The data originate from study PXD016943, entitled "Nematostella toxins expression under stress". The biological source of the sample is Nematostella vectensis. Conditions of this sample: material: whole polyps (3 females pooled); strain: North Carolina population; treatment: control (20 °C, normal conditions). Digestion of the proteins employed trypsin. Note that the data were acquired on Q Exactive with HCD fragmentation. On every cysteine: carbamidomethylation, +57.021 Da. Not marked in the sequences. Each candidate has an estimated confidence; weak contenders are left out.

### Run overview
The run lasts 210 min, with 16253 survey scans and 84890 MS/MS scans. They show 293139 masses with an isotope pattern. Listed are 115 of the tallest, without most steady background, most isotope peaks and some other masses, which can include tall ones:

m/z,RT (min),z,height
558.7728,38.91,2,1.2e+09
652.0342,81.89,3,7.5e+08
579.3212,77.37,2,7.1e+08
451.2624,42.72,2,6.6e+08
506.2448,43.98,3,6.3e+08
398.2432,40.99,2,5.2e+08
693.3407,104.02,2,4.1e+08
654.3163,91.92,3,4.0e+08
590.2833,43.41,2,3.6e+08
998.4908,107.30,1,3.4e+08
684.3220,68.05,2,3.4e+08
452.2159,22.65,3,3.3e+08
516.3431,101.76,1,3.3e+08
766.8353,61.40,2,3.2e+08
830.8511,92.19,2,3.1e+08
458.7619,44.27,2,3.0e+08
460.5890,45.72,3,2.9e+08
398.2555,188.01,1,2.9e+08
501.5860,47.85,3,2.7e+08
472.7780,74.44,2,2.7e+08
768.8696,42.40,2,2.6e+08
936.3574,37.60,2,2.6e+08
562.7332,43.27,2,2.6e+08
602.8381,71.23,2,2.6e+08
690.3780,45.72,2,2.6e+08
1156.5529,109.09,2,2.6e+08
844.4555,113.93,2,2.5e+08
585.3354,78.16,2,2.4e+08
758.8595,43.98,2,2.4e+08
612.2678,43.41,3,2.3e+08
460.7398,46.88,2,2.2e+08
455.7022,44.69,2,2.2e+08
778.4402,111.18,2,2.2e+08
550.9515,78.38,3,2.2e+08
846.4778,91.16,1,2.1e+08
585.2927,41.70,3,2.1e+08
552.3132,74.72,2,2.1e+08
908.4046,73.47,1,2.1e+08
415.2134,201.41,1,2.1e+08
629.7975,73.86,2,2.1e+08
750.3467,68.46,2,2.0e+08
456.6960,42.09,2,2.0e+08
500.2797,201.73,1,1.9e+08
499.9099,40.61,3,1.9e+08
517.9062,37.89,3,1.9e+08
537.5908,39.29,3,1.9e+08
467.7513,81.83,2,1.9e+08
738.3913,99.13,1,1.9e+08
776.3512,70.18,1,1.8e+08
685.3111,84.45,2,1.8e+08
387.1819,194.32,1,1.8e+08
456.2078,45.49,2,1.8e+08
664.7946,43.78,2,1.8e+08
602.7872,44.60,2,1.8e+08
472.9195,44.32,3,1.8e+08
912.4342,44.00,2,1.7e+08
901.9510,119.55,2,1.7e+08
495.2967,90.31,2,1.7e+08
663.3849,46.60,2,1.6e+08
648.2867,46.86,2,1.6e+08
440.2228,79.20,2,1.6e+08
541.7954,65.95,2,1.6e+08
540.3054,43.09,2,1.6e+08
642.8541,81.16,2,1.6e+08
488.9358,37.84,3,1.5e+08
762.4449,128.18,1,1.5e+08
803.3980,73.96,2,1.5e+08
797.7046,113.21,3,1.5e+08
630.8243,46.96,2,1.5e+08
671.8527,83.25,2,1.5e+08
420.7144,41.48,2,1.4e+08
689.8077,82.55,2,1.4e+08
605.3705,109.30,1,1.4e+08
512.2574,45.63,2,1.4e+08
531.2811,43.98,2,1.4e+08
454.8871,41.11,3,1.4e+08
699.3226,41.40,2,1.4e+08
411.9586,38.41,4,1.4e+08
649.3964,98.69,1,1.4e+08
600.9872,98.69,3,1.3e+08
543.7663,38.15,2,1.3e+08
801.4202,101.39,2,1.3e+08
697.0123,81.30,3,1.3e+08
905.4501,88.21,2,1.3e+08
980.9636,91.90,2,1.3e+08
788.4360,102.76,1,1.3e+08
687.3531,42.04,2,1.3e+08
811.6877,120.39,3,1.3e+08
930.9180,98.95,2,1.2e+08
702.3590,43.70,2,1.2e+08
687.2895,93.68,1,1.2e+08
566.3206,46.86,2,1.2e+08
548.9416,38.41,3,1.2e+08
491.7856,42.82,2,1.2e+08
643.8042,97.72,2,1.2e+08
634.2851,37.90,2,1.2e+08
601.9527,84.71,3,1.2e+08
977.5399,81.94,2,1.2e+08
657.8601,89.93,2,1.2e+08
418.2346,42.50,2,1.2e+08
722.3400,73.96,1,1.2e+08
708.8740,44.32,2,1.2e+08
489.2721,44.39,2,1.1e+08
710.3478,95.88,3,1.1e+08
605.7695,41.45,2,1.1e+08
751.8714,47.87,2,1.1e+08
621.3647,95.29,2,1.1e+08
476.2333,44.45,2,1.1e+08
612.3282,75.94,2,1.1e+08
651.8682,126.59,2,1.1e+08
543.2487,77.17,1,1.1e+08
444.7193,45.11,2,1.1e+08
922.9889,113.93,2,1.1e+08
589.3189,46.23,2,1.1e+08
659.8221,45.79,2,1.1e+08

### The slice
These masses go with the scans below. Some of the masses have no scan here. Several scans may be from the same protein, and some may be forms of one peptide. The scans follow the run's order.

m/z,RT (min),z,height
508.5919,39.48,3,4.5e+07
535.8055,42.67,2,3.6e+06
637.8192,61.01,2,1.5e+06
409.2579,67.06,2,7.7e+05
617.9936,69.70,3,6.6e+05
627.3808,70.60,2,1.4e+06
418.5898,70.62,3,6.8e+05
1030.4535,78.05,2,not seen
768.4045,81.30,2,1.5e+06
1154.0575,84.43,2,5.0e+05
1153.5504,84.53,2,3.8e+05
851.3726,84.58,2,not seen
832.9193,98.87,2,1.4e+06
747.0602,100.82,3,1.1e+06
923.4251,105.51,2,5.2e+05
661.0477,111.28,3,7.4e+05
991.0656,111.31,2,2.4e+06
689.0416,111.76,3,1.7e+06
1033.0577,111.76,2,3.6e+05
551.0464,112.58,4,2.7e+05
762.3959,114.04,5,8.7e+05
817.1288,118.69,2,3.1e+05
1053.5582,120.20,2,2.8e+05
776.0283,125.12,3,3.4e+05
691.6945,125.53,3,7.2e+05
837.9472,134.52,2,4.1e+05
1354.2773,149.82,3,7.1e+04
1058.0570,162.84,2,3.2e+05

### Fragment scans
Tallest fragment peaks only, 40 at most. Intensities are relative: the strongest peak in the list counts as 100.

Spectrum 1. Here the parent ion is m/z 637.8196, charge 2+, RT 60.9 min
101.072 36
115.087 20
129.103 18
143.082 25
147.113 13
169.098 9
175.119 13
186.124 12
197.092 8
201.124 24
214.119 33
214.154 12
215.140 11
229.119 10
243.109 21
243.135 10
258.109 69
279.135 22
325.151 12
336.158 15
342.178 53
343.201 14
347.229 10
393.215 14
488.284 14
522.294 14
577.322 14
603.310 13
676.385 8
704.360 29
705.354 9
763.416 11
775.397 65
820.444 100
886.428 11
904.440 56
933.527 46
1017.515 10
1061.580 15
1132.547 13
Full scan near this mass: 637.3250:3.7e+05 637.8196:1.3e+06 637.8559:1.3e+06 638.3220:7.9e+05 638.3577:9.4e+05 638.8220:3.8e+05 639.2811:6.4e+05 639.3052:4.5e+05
Putative peptide: AADLEATDEIAR
Est. probability: 99%
Explained peaks: 115.087 (a2), 143.082 (b2), 175.119 (y1), 258.109 (b3), 488.284 (y4), 603.310 (y5), 704.360 (y6), 775.397 (y7), 886.428 (y8-18), 904.440 (y8), 1017.515 (y9), 1132.547 (y10)

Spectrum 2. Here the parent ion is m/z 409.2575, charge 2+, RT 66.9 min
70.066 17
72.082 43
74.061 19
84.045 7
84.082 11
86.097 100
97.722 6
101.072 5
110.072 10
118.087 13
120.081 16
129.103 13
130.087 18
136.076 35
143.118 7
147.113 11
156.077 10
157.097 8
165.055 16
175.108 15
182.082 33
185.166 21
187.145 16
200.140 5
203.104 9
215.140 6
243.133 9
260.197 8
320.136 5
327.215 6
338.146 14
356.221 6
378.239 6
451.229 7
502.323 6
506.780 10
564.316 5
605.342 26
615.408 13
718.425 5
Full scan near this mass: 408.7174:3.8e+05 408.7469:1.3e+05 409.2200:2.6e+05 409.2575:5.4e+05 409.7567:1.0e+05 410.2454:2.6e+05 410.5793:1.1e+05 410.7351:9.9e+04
Putative peptide: TTLEILK
Est. probability: 95%
Explained peaks: 74.061 (a1), 84.045 (immonium E-18), 84.082 (immonium K-17), 86.097 (immonium L/I), 129.103 (y1-18), 130.087 (y1-17), 147.113 (y1), 175.108 (a2), 203.104 (b2), 260.197 (y2), 356.221 (internal-LEI), 502.323 (y4), 615.408 (y5)

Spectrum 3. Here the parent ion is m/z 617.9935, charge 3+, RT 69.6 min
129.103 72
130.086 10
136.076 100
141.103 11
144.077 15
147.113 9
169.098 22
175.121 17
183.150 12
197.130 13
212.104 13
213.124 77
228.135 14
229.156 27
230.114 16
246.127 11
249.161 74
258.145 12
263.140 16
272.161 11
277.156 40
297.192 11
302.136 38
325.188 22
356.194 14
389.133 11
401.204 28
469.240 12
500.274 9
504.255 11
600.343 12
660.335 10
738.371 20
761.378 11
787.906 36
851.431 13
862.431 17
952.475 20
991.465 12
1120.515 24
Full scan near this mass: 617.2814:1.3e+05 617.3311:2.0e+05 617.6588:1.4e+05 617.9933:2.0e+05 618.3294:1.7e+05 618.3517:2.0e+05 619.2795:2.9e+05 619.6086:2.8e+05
Putative peptide: LYVGGLKEETTEENIR as its M+1 isotope
Est. probability: 99%
Explained peaks: 136.076 (immonium Y), 175.121 (y1), 228.135 (internal-GGL), 249.161 (a2), 277.156 (b2), 500.274 (internal-LKEE), 660.335 (y5), 738.371 (y13^2), 761.378 (y6), 787.906 (y14^2), 862.431 (y7), 991.465 (y8), 1120.515 (y9)

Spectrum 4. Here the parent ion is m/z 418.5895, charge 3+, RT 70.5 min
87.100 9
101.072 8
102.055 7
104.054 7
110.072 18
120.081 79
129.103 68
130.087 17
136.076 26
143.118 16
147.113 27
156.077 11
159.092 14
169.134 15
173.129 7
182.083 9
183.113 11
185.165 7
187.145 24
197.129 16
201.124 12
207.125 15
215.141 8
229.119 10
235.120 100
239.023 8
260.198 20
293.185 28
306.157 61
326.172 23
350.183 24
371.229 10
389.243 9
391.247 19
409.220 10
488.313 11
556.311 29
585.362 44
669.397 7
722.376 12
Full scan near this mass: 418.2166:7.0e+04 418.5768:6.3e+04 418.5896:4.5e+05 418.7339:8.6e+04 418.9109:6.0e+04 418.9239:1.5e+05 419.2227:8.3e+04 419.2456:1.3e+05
Putative peptide: KAEVAGLPVELK
Est. probability: 99%
Explained peaks: 102.055 (immonium E), 129.103 (y1-18), 130.087 (y1-17), 147.113 (y1), 183.113 (b2-17), 260.198 (y2), 293.185 (y5^2), 326.172 (internal-PVE), 371.229 (y3-18), 389.243 (y3), 488.313 (y4), 556.311 (b6), 585.362 (y5), 669.397 (b7)

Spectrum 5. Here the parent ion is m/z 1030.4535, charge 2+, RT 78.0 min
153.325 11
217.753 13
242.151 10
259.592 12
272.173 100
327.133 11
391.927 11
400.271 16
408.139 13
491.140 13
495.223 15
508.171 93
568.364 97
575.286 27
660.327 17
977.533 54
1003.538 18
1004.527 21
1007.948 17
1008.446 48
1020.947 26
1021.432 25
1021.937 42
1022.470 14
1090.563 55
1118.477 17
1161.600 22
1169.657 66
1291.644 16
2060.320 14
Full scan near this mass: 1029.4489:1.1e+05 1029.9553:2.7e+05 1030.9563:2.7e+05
Putative peptide: not identified

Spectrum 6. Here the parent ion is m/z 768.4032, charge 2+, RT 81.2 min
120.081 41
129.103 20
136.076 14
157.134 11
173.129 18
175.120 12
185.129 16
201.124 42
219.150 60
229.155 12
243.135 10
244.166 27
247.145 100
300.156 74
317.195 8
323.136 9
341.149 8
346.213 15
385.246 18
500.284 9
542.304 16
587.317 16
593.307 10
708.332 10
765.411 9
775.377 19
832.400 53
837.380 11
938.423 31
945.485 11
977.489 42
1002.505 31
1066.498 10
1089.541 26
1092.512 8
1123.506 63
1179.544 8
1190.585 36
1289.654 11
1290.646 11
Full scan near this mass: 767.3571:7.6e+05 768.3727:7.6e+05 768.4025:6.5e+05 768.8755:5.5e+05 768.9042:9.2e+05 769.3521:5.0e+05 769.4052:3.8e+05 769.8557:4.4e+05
Putative peptide: VFVTSGLGGMSGAQPK
Est. probability: 99%
Explained peaks: 120.081 (immonium F), 129.103 (y1-18), 173.129 (internal-VT-28), 201.124 (internal-VT), 219.150 (a2), 244.166 (y2), 247.145 (b2), 346.213 (b3), 500.284 (y5), 587.317 (y6), 775.377 (y8), 832.400 (y9), 945.485 (y10), 1002.505 (y11), 1089.541 (y12), 1190.585 (y13), 1289.654 (y14)

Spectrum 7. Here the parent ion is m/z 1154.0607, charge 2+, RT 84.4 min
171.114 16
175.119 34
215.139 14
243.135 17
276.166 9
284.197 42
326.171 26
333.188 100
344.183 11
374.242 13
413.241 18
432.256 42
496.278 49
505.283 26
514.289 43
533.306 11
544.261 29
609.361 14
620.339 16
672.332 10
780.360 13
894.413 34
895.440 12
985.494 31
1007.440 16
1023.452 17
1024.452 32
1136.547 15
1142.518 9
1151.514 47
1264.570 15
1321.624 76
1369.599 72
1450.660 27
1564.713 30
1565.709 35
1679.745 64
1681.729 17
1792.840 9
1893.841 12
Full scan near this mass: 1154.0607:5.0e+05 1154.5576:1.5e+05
Putative peptide: AVIETIDNEGLQENCSTVGTR as its M+1 isotope
Est. probability: 99%
Explained peaks: 171.114 (b2), 175.119 (y1), 215.139 (internal-TI), 243.135 (internal-IE), 276.166 (y2), 284.197 (b3), 326.171 (internal-IET-18), 333.188 (y3), 344.183 (internal-IET), 413.241 (b4), 432.256 (y4), 496.278 (b5-18), 514.289 (b5), 533.306 (y5), 609.361 (b6-18), 620.339 (y6), 780.360 (y7), 894.413 (y8), 985.494 (b9), 1023.452 (y9), 1024.452 (y9+i), 1151.514 (y10), 1321.624 (y12), 1450.660 (y13), 1564.713 (y14), 1565.709 (y14+i), 1679.745 (y15), 1792.840 (y16), 1893.841 (y17)

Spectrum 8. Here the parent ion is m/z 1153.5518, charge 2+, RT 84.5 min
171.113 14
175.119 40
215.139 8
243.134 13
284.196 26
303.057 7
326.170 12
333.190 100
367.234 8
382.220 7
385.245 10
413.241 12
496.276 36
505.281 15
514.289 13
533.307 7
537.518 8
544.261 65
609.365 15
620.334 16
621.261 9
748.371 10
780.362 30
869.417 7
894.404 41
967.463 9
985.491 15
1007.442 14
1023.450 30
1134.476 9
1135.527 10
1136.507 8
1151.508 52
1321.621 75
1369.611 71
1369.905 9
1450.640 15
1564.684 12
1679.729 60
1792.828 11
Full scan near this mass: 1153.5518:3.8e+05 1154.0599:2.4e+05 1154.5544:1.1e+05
Putative peptide: AVIETIDNEGLQENCSTVGTR
Est. probability: 90%
Explained peaks: 171.113 (b2), 175.119 (y1), 215.139 (internal-TI), 243.134 (internal-IE), 284.196 (b3), 333.190 (y3), 385.245 (a4), 413.241 (b4), 496.276 (b5-18), 514.289 (b5), 533.307 (y5), 609.365 (b6-18), 620.334 (y6), 780.362 (y7), 894.404 (y8), 967.463 (b9-18), 985.491 (b9), 1023.450 (y9), 1134.476 (y10-17), 1151.508 (y10), 1321.621 (y12), 1450.640 (y13), 1564.684 (y14), 1679.729 (y15), 1792.828 (y16)

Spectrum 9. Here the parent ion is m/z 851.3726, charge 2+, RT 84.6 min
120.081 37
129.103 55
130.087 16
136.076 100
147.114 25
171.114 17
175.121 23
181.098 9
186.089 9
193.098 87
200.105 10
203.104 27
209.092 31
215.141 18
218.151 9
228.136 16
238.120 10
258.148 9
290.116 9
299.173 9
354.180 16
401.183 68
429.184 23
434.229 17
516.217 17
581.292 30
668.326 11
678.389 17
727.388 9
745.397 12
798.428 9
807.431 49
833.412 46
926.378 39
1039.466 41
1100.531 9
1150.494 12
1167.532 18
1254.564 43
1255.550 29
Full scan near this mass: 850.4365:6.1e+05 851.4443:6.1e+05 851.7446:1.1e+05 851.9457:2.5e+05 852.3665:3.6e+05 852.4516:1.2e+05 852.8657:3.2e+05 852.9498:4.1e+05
Putative peptide: EPGYSQLDDDFGTEK as its M+1 isotope
Est. probability: 99%
Explained peaks: 120.081 (immonium F), 129.103 (y1-18), 130.087 (y1-17), 136.076 (immonium Y), 147.114 (y1), 209.092 (b2-18), 258.148 (y2-18), 429.184 (b4-18), 434.229 (y4), 516.217 (b5-18), 581.292 (y5), 926.378 (y8), 1039.466 (y9), 1150.494 (y10-17), 1167.532 (y10), 1254.564 (y11)

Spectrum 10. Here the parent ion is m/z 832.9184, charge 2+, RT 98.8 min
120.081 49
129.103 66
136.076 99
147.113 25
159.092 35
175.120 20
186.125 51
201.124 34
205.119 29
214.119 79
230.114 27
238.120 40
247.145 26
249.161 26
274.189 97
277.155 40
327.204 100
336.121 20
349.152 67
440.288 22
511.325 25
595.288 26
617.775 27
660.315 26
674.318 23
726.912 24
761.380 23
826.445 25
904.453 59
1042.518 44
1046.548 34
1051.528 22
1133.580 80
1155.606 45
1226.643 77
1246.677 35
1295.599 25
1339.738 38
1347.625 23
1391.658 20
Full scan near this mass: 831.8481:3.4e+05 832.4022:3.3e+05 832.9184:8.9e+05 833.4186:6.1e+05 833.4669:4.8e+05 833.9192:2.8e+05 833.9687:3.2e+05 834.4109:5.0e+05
Putative peptide: KLQDEFPDFVGDVR
Est. probability: 90%
Explained peaks: 120.081 (immonium F), 175.120 (y1), 274.189 (y2), 761.380 (b6), 904.453 (y8), 1051.528 (y9), 1295.599 (y11), 1391.658 (b12)
Probably co-isolated: NVLIALTDGHASDLVK/2 at m/z 833.47, with 147.113 (y1), 214.119 (b2), 327.204 (b3), 440.288 (b4), 511.325 (b5), 826.445 (y8), 1042.518 (y10), 1155.606 (y11), 1226.643 (y12)

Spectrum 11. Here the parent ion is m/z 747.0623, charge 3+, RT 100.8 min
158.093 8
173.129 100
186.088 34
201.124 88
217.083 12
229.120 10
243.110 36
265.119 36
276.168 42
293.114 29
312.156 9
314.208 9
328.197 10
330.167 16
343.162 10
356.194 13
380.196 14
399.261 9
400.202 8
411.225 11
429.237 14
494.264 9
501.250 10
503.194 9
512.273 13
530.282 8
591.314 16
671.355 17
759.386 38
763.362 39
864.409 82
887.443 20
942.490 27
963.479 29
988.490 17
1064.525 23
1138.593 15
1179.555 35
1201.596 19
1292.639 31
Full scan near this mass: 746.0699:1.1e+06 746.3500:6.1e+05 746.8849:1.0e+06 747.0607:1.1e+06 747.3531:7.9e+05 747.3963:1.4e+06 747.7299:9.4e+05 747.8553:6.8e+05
Putative peptide: NAGIPVRDVSEITGAPEMLGGR
Est. probability: 90%
Explained peaks: 158.093 (a2), 186.088 (b2), 243.110 (b3), 312.156 (internal-SEI-18), 328.197 (a4), 330.167 (internal-SEI), 356.194 (b4), 380.196 (y7^2), 429.237 (internal-VSEI), 759.386 (y7), 887.443 (y9), 942.490 (y18^2), 988.490 (y10), 1138.593 (b11)

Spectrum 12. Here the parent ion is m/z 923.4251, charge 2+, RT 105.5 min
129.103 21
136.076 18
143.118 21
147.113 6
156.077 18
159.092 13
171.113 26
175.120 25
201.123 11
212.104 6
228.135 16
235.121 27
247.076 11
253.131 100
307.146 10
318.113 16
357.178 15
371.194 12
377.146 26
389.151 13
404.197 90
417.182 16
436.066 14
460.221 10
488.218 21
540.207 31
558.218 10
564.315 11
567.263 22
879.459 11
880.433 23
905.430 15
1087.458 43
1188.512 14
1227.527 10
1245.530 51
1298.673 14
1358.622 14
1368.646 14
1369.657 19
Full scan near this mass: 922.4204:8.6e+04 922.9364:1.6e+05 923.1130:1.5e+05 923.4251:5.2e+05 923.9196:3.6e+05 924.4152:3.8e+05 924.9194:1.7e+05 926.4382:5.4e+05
Putative peptide: AVMDALGTPEMYYPCK
Est. probability: 99%
Explained peaks: 129.103 (y1-18), 136.076 (immonium Y), 143.118 (a2), 147.113 (y1), 171.113 (b2), 247.076 (internal-MD), 307.146 (y2), 318.113 (internal-MDA), 357.178 (internal-DALG), 404.197 (y3), 417.182 (b4), 460.221 (a5), 488.218 (b5), 567.263 (y4), 1087.458 (y8), 1188.512 (y9), 1227.527 (y10-18), 1245.530 (y10), 1358.622 (y11)

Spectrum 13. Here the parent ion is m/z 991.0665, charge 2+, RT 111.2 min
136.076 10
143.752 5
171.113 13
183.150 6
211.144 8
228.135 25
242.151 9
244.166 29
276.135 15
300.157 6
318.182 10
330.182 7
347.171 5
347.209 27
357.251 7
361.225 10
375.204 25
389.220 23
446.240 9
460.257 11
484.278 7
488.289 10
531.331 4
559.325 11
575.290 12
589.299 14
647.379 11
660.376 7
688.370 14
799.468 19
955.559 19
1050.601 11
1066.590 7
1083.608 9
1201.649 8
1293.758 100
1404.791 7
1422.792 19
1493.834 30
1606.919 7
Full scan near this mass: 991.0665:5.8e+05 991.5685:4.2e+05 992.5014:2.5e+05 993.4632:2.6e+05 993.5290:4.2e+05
Putative peptide: VAGFIAEPIQGVGGTVQLPK
Est. probability: 99%
Explained peaks: 171.113 (b2), 183.150 (internal-PI-28), 211.144 (internal-PI), 228.135 (b3), 242.151 (internal-IQ), 244.166 (y2), 276.135 (internal-AGF), 318.182 (internal-GFI), 347.209 (a4), 357.251 (y3), 375.204 (b4), 389.220 (internal-AGFI), 488.289 (b5), 531.331 (a6), 559.325 (b6), 647.379 (y13^2), 660.376 (a7), 688.370 (b7), 799.468 (y8), 955.559 (y10), 1066.590 (y11-17), 1083.608 (y11), 1293.758 (y13), 1404.791 (y14-18), 1422.792 (y14), 1493.834 (y15), 1606.919 (y16)

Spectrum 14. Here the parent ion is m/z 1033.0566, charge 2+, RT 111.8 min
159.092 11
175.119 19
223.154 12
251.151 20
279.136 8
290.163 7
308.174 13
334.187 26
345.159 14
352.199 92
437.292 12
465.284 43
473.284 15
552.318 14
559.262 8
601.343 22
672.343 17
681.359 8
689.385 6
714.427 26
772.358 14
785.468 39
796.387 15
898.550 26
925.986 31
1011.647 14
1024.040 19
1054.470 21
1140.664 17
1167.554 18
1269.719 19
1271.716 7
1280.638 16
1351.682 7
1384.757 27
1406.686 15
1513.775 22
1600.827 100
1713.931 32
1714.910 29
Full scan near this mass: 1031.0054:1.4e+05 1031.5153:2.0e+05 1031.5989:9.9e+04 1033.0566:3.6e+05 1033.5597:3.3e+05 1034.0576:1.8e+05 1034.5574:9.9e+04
Putative peptide: LTHLSEDEELLALQNALR
Est. probability: 99%
Explained peaks: 175.119 (y1), 223.154 (internal-HL-28), 251.151 (internal-HL), 334.187 (b3-18), 352.199 (b3), 437.292 (a4), 465.284 (b4), 473.284 (y4), 552.318 (b5), 601.343 (y5), 681.359 (b6), 714.427 (y6), 785.468 (y7), 796.387 (b7), 898.550 (y8), 925.986 (y16^2), 1011.647 (y9), 1024.040 (p-18^2), 1054.470 (b9), 1140.664 (y10), 1167.554 (b10), 1269.719 (y11), 1280.638 (b11), 1351.682 (b12), 1384.757 (y12), 1513.775 (y13), 1600.827 (y14)

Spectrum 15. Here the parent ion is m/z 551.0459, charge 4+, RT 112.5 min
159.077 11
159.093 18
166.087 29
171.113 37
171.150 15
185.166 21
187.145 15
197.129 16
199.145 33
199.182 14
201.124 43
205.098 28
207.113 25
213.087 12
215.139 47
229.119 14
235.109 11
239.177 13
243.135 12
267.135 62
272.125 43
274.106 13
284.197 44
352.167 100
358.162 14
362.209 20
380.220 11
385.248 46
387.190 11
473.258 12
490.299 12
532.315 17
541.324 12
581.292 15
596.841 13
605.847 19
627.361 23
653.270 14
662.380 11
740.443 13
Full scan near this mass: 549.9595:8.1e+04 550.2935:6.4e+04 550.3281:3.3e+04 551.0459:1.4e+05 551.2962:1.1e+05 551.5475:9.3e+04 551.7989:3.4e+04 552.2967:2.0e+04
Putative peptide: ASDLYAEQLEDLLIHSAGKK
Est. probability: 90%
Explained peaks: 159.077 (b2), 274.106 (b3), 362.209 (y7-17^2), 387.190 (b4), 490.299 (y5), 532.315 (y10-18^2), 541.324 (y10^2), 596.841 (y11-18^2), 605.847 (y11^2), 627.361 (y6), 662.380 (y12^2), 740.443 (y7)

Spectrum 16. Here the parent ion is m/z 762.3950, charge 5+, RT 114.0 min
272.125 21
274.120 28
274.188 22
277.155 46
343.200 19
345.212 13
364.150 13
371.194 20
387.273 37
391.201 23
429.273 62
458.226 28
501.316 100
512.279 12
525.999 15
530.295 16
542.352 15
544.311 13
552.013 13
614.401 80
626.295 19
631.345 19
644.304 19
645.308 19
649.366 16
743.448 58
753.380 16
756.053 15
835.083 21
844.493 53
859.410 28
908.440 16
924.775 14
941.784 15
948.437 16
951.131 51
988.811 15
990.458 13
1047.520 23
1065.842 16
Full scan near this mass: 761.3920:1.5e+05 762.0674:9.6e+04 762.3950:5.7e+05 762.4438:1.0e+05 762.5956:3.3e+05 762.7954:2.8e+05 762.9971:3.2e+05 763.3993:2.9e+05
Putative peptide: LYVGGLKEETTEENIREHFQQYGEITELNLVR
Est. probability: 90%
Explained peaks: 274.188 (y2), 277.155 (b2), 387.273 (y3), 458.226 (internal-TELN), 501.316 (y4), 614.401 (y5), 743.448 (y6), 844.493 (y7), 951.131 (b24^3)

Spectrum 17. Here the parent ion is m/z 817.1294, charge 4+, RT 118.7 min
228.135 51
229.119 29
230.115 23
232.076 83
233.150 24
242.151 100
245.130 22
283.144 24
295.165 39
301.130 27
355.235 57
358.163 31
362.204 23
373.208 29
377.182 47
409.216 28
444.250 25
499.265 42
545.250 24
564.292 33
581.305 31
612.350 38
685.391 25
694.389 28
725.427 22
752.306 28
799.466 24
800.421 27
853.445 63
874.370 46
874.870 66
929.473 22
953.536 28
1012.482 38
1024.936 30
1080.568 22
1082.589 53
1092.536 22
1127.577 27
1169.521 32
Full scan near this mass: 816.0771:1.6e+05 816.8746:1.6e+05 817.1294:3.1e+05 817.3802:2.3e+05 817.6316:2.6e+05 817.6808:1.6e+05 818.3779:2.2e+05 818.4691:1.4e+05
Putative peptide: ACNCGPDECKASDLYAEQLEDLLIHSAGK as its M+1 isotope
Est. probability: 85%
Alternative assignments: anything else 15%
Explained peaks: 232.076 (b2), 358.163 (internal-LED), 362.204 (y4), 499.265 (y5), 612.350 (y6), 725.427 (y7), 953.536 (y9), 1082.589 (y10)

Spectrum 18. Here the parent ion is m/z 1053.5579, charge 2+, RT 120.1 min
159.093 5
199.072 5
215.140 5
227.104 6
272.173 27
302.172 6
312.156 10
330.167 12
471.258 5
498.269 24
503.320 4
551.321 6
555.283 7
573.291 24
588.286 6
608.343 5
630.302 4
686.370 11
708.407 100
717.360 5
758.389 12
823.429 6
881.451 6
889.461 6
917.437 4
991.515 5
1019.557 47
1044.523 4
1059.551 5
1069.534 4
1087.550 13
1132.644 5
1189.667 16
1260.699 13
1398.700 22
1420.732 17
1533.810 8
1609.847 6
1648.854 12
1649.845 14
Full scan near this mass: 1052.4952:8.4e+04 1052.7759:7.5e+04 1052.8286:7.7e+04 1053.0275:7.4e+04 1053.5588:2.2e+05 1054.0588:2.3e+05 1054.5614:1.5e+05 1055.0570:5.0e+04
Putative peptide: [Acetyl]-SSLKDLCAGLPVDPIPEPR
Est. probability: 99%
Explained peaks: 199.072 (b2-18), 227.104 (internal-PE), 272.173 (y2), 302.172 (a3), 312.156 (b3-18), 330.167 (b3), 498.269 (y4), 555.283 (b5-18), 573.291 (b5), 686.370 (b6), 708.407 (y6), 823.429 (y7), 917.437 (b8), 1019.557 (y9), 1059.551 (a10), 1069.534 (b10-18), 1087.550 (b10), 1132.644 (y10), 1189.667 (y11), 1260.699 (y12), 1398.700 (b13), 1420.732 (y13), 1533.810 (y14), 1648.854 (y15), 1649.845 (y15+i)

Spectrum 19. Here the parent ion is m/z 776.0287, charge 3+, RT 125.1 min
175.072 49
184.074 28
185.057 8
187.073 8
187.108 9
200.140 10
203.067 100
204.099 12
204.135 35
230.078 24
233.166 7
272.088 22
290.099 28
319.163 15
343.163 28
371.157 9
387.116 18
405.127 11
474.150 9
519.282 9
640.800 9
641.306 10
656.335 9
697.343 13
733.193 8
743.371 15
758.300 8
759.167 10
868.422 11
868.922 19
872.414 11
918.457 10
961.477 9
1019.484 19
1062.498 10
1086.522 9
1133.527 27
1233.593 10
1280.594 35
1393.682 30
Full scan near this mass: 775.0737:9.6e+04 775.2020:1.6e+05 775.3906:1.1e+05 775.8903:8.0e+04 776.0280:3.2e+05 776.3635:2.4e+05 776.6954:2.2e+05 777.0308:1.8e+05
Putative peptide: SDSDSVDNILFNFESHSLDGK
Est. probability: 99%
Explained peaks: 175.072 (a2), 185.057 (b2-18), 187.108 (y2-17), 203.067 (b2), 204.135 (y2), 230.078 (internal-DN), 272.088 (b3-18), 290.099 (b3), 319.163 (y3), 343.163 (internal-DNI), 387.116 (b4-18), 405.127 (b4), 474.150 (b5-18), 519.282 (y5), 640.800 (y11^2), 641.306 (y11^2+i), 656.335 (y6), 697.343 (y12^2), 743.371 (y7), 868.422 (y15^2), 868.922 (y15^2+i), 872.414 (y8), 961.477 (y17^2), 1019.484 (y9), 1062.498 (y19^2), 1133.527 (y10), 1280.594 (y11), 1393.682 (y12)

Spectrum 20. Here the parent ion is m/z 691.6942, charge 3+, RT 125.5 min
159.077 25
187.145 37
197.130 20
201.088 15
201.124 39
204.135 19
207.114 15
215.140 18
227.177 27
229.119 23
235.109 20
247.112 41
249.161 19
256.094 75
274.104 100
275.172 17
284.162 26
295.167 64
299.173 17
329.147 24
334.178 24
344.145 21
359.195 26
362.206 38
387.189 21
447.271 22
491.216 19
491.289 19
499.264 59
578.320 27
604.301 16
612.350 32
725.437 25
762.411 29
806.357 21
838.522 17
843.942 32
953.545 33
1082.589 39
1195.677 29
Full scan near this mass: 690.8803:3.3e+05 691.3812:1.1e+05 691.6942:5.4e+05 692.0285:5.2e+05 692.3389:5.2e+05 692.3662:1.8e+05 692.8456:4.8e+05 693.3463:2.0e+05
Compared with scan 15, this peptide measures about 128.09 Da lighter. The peaks in common include scan 15's b2, b3 and b4. Moved by the same mass: scan 15's y5 to 362.206 (y4 here), y6 to 499.264 (y5 here), y7 to 612.350 (y6 here).
Putative peptide: ASDLYAEQLEDLLIHSAGK
Est. probability: 99%
Explained peaks: 159.077 (b2), 201.088 (internal-AE), 201.124 (internal-DL-28), 204.135 (y2), 207.114 (internal-YA-28), 227.177 (internal-LL), 229.119 (internal-DL), 235.109 (internal-YA), 256.094 (b3-18), 274.104 (b3), 275.172 (y3), 329.147 (internal-AEQ), 359.195 (a4), 362.206 (y4), 387.189 (b4), 499.264 (y5), 612.350 (y6), 725.437 (y7), 762.411 (y14^2), 838.522 (y8), 843.942 (y15^2), 953.545 (y9), 1082.589 (y10), 1195.677 (y11)

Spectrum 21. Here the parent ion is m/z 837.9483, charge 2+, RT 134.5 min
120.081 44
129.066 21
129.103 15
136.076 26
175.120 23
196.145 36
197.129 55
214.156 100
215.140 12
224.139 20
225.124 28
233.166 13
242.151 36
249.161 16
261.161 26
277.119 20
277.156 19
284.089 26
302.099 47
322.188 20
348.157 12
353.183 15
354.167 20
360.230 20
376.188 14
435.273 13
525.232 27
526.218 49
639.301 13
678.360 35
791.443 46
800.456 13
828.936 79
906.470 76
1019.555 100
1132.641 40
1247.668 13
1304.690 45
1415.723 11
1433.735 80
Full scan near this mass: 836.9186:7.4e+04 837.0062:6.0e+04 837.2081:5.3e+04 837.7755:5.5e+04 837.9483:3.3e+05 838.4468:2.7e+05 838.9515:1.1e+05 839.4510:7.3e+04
Putative peptide: QIEGDILDINEIFR
Est. probability: 99%
Explained peaks: 120.081 (immonium F), 175.120 (y1), 214.156 (a2), 224.139 (b2-18), 225.124 (b2-17), 233.166 (internal-IF-28), 242.151 (b2), 261.161 (internal-IF), 284.089 (internal-EGD-18), 302.099 (internal-EGD), 322.188 (y2), 353.183 (b3-18), 354.167 (b3-17), 435.273 (y3), 525.232 (b5-18), 526.218 (b5-17), 639.301 (b6-17), 678.360 (y5), 791.443 (y6), 828.936 (p-18^2), 906.470 (y7), 1019.555 (y8), 1132.641 (y9), 1247.668 (y10), 1304.690 (y11), 1415.723 (y12-18), 1433.735 (y12)

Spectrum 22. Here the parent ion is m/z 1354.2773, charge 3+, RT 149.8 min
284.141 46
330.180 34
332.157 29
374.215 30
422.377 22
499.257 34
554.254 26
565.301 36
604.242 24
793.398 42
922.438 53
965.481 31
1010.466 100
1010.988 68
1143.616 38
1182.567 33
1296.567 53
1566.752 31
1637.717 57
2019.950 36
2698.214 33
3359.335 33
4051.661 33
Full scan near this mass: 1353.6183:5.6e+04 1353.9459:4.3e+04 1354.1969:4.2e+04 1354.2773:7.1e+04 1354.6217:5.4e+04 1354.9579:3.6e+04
Putative peptide: FSLFEPYEGGQEEPSDN[Deamidated]IPWVNNLDCVEFANSAAGR as its M+1 isotope
Est. probability: 35%
Alternative assignments: FSLFEPYEGGQ[Deamidated]EEPSDNIPWVNNLDCVEFANSAAGR as its M+1 isotope 10%; FSLFEPYEGGQEEPSDNIPWVNNLDCVEFANSAAGR as its M+2 isotope 10%; anything else 45%
Explained peaks for the first candidate: 284.141 (internal-PW), 330.180 (b3-18), 374.215 (y4), 793.398 (y8), 922.438 (y9), 1010.466 (y18^2), 1296.567 (y12), 1637.717 (y15), 2019.950 (y18)

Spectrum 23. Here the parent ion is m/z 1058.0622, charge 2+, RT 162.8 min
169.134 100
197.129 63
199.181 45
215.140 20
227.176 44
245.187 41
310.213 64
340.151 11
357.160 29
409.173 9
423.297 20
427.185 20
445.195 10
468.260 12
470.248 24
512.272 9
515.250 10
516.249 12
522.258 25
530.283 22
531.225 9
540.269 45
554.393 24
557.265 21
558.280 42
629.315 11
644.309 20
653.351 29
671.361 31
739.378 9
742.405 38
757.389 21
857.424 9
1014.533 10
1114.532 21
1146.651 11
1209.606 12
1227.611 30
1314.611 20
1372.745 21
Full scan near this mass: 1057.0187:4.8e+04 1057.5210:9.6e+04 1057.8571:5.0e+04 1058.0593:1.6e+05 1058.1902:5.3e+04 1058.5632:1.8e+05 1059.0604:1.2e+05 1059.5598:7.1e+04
Putative peptide: no peptide assigned

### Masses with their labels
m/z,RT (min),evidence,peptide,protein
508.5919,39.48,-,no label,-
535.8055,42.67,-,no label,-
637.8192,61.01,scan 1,AADLEATDEIAR,Urocanate hydratase (A7RNH9)
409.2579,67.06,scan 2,TTLEILK,Prolyl 4-hydroxylase alpha subunit Fe(2+) 2OG dioxygenase domain-containing protein (A7RUA0)
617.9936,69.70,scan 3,LYVGGLKEETTEENIR as its M+1 isotope,RRM domain-containing protein (A7S2H6)
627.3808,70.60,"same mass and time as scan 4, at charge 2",KAEVAGLPVELK,RRM domain-containing protein (A7S2H6)
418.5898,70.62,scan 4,KAEVAGLPVELK,RRM domain-containing protein (A7S2H6)
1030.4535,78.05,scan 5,no label,-
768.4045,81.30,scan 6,VFVTSGLGGMSGAQPK,Urocanate hydratase (A7RNH9)
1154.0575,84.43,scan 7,AVIETIDNEGLQENCSTVGTR as its M+1 isotope,"Alanine--glyoxylate aminotransferase 2, mitochondrial (A7SMZ4)"
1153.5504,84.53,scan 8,AVIETIDNEGLQENCSTVGTR,"Alanine--glyoxylate aminotransferase 2, mitochondrial (A7SMZ4)"
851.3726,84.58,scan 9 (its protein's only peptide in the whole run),EPGYSQLDDDFGTEK as its M+1 isotope,t-SNARE coiled-coil homology domain-containing protein (A7SJJ7) (rests on one peptide)
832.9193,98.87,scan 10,KLQDEFPDFVGDVR,"Alanine--glyoxylate aminotransferase 2, mitochondrial (A7SMZ4)"
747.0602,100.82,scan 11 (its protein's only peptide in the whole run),NAGIPVRDVSEITGAPEMLGGR,Bifunctional purine biosynthesis protein ATIC (A7SFU6) (rests on one peptide)
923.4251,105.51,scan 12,AVMDALGTPEMYYPCK,Prolyl 4-hydroxylase alpha subunit Fe(2+) 2OG dioxygenase domain-containing protein (A7RUA0)
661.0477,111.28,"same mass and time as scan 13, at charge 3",VAGFIAEPIQGVGGTVQLPK,"Alanine--glyoxylate aminotransferase 2, mitochondrial (A7SMZ4)"
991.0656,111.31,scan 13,VAGFIAEPIQGVGGTVQLPK,"Alanine--glyoxylate aminotransferase 2, mitochondrial (A7SMZ4)"
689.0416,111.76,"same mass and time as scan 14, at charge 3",LTHLSEDEELLALQNALR,Urocanate hydratase (A7RNH9)
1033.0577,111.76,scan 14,LTHLSEDEELLALQNALR,Urocanate hydratase (A7RNH9)
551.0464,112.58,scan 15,ASDLYAEQLEDLLIHSAGKK,"Alanine--glyoxylate aminotransferase 2, mitochondrial (A7SMZ4)"
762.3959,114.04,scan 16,LYVGGLKEETTEENIREHFQQYGEITELNLVR,RRM domain-containing protein (A7S2H6)
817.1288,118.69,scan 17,ACNCGPDECKASDLYAEQLEDLLIHSAGK as its M+1 isotope,"Alanine--glyoxylate aminotransferase 2, mitochondrial (A7SMZ4)"
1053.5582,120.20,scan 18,[Acetyl]-SSLKDLCAGLPVDPIPEPR,Urocanate hydratase (A7RNH9)
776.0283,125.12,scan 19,SDSDSVDNILFNFESHSLDGK,RRM domain-containing protein (A7S2H6)
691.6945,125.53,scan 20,ASDLYAEQLEDLLIHSAGK,"Alanine--glyoxylate aminotransferase 2, mitochondrial (A7SMZ4)"
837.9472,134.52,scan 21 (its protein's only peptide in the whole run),QIEGDILDINEIFR,t-SNARE coiled-coil homology domain-containing protein (A7SJJ7) (rests on one peptide)
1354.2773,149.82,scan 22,FSLFEPYEGGQEEPSDN[Deamidated]IPWVNNLDCVEFANSAAGR as its M+1 isotope (only a guess),"Prolyl 4-hydroxylase alpha subunit Fe(2+) 2OG dioxygenase domain-containing protein (A7RUA0), if the peptide is right"
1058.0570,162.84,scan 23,no label,-

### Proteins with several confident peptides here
- Scans 1, 6, 14 and 18: 4 peptides of Urocanate hydratase (NEMVEDRAFT_v1g239590, A7RNH9). These scans cover residues 2-20, 33-50, 243-258 and 458-469 of its 676 residues.
- Scans 2 and 12: 2 peptides of Prolyl 4-hydroxylase alpha subunit Fe(2+) 2OG dioxygenase domain-containing protein (NEMVEDRAFT_v1g240746, A7RUA0). These scans cover residues 80-86 and 138-153 of its 627 residues. Scan 22 may belong here too.
- Scans 3, 4, 16 and 19: 4 peptides of RRM domain-containing protein (NEMVEDRAFT_v1g101837, A7S2H6). These scans cover residues 12-43, 58-78 and 164-175 of its 177 residues.
- Scans 7, 8, 10, 13, 15, 17 and 20: 6 peptides of Alanine--glyoxylate aminotransferase 2, mitochondrial (NEMVEDRAFT_v1g214753, A7SMZ4). These scans cover residues 204-253, 346-366 and 373-386 of its 467 residues.
- Scans 9 and 21: 2 peptides of t-SNARE coiled-coil homology domain-containing protein (NEMVEDRAFT_v1g227259, A7SJJ7). These scans cover residues 159-173 and 209-222 of its 291 residues.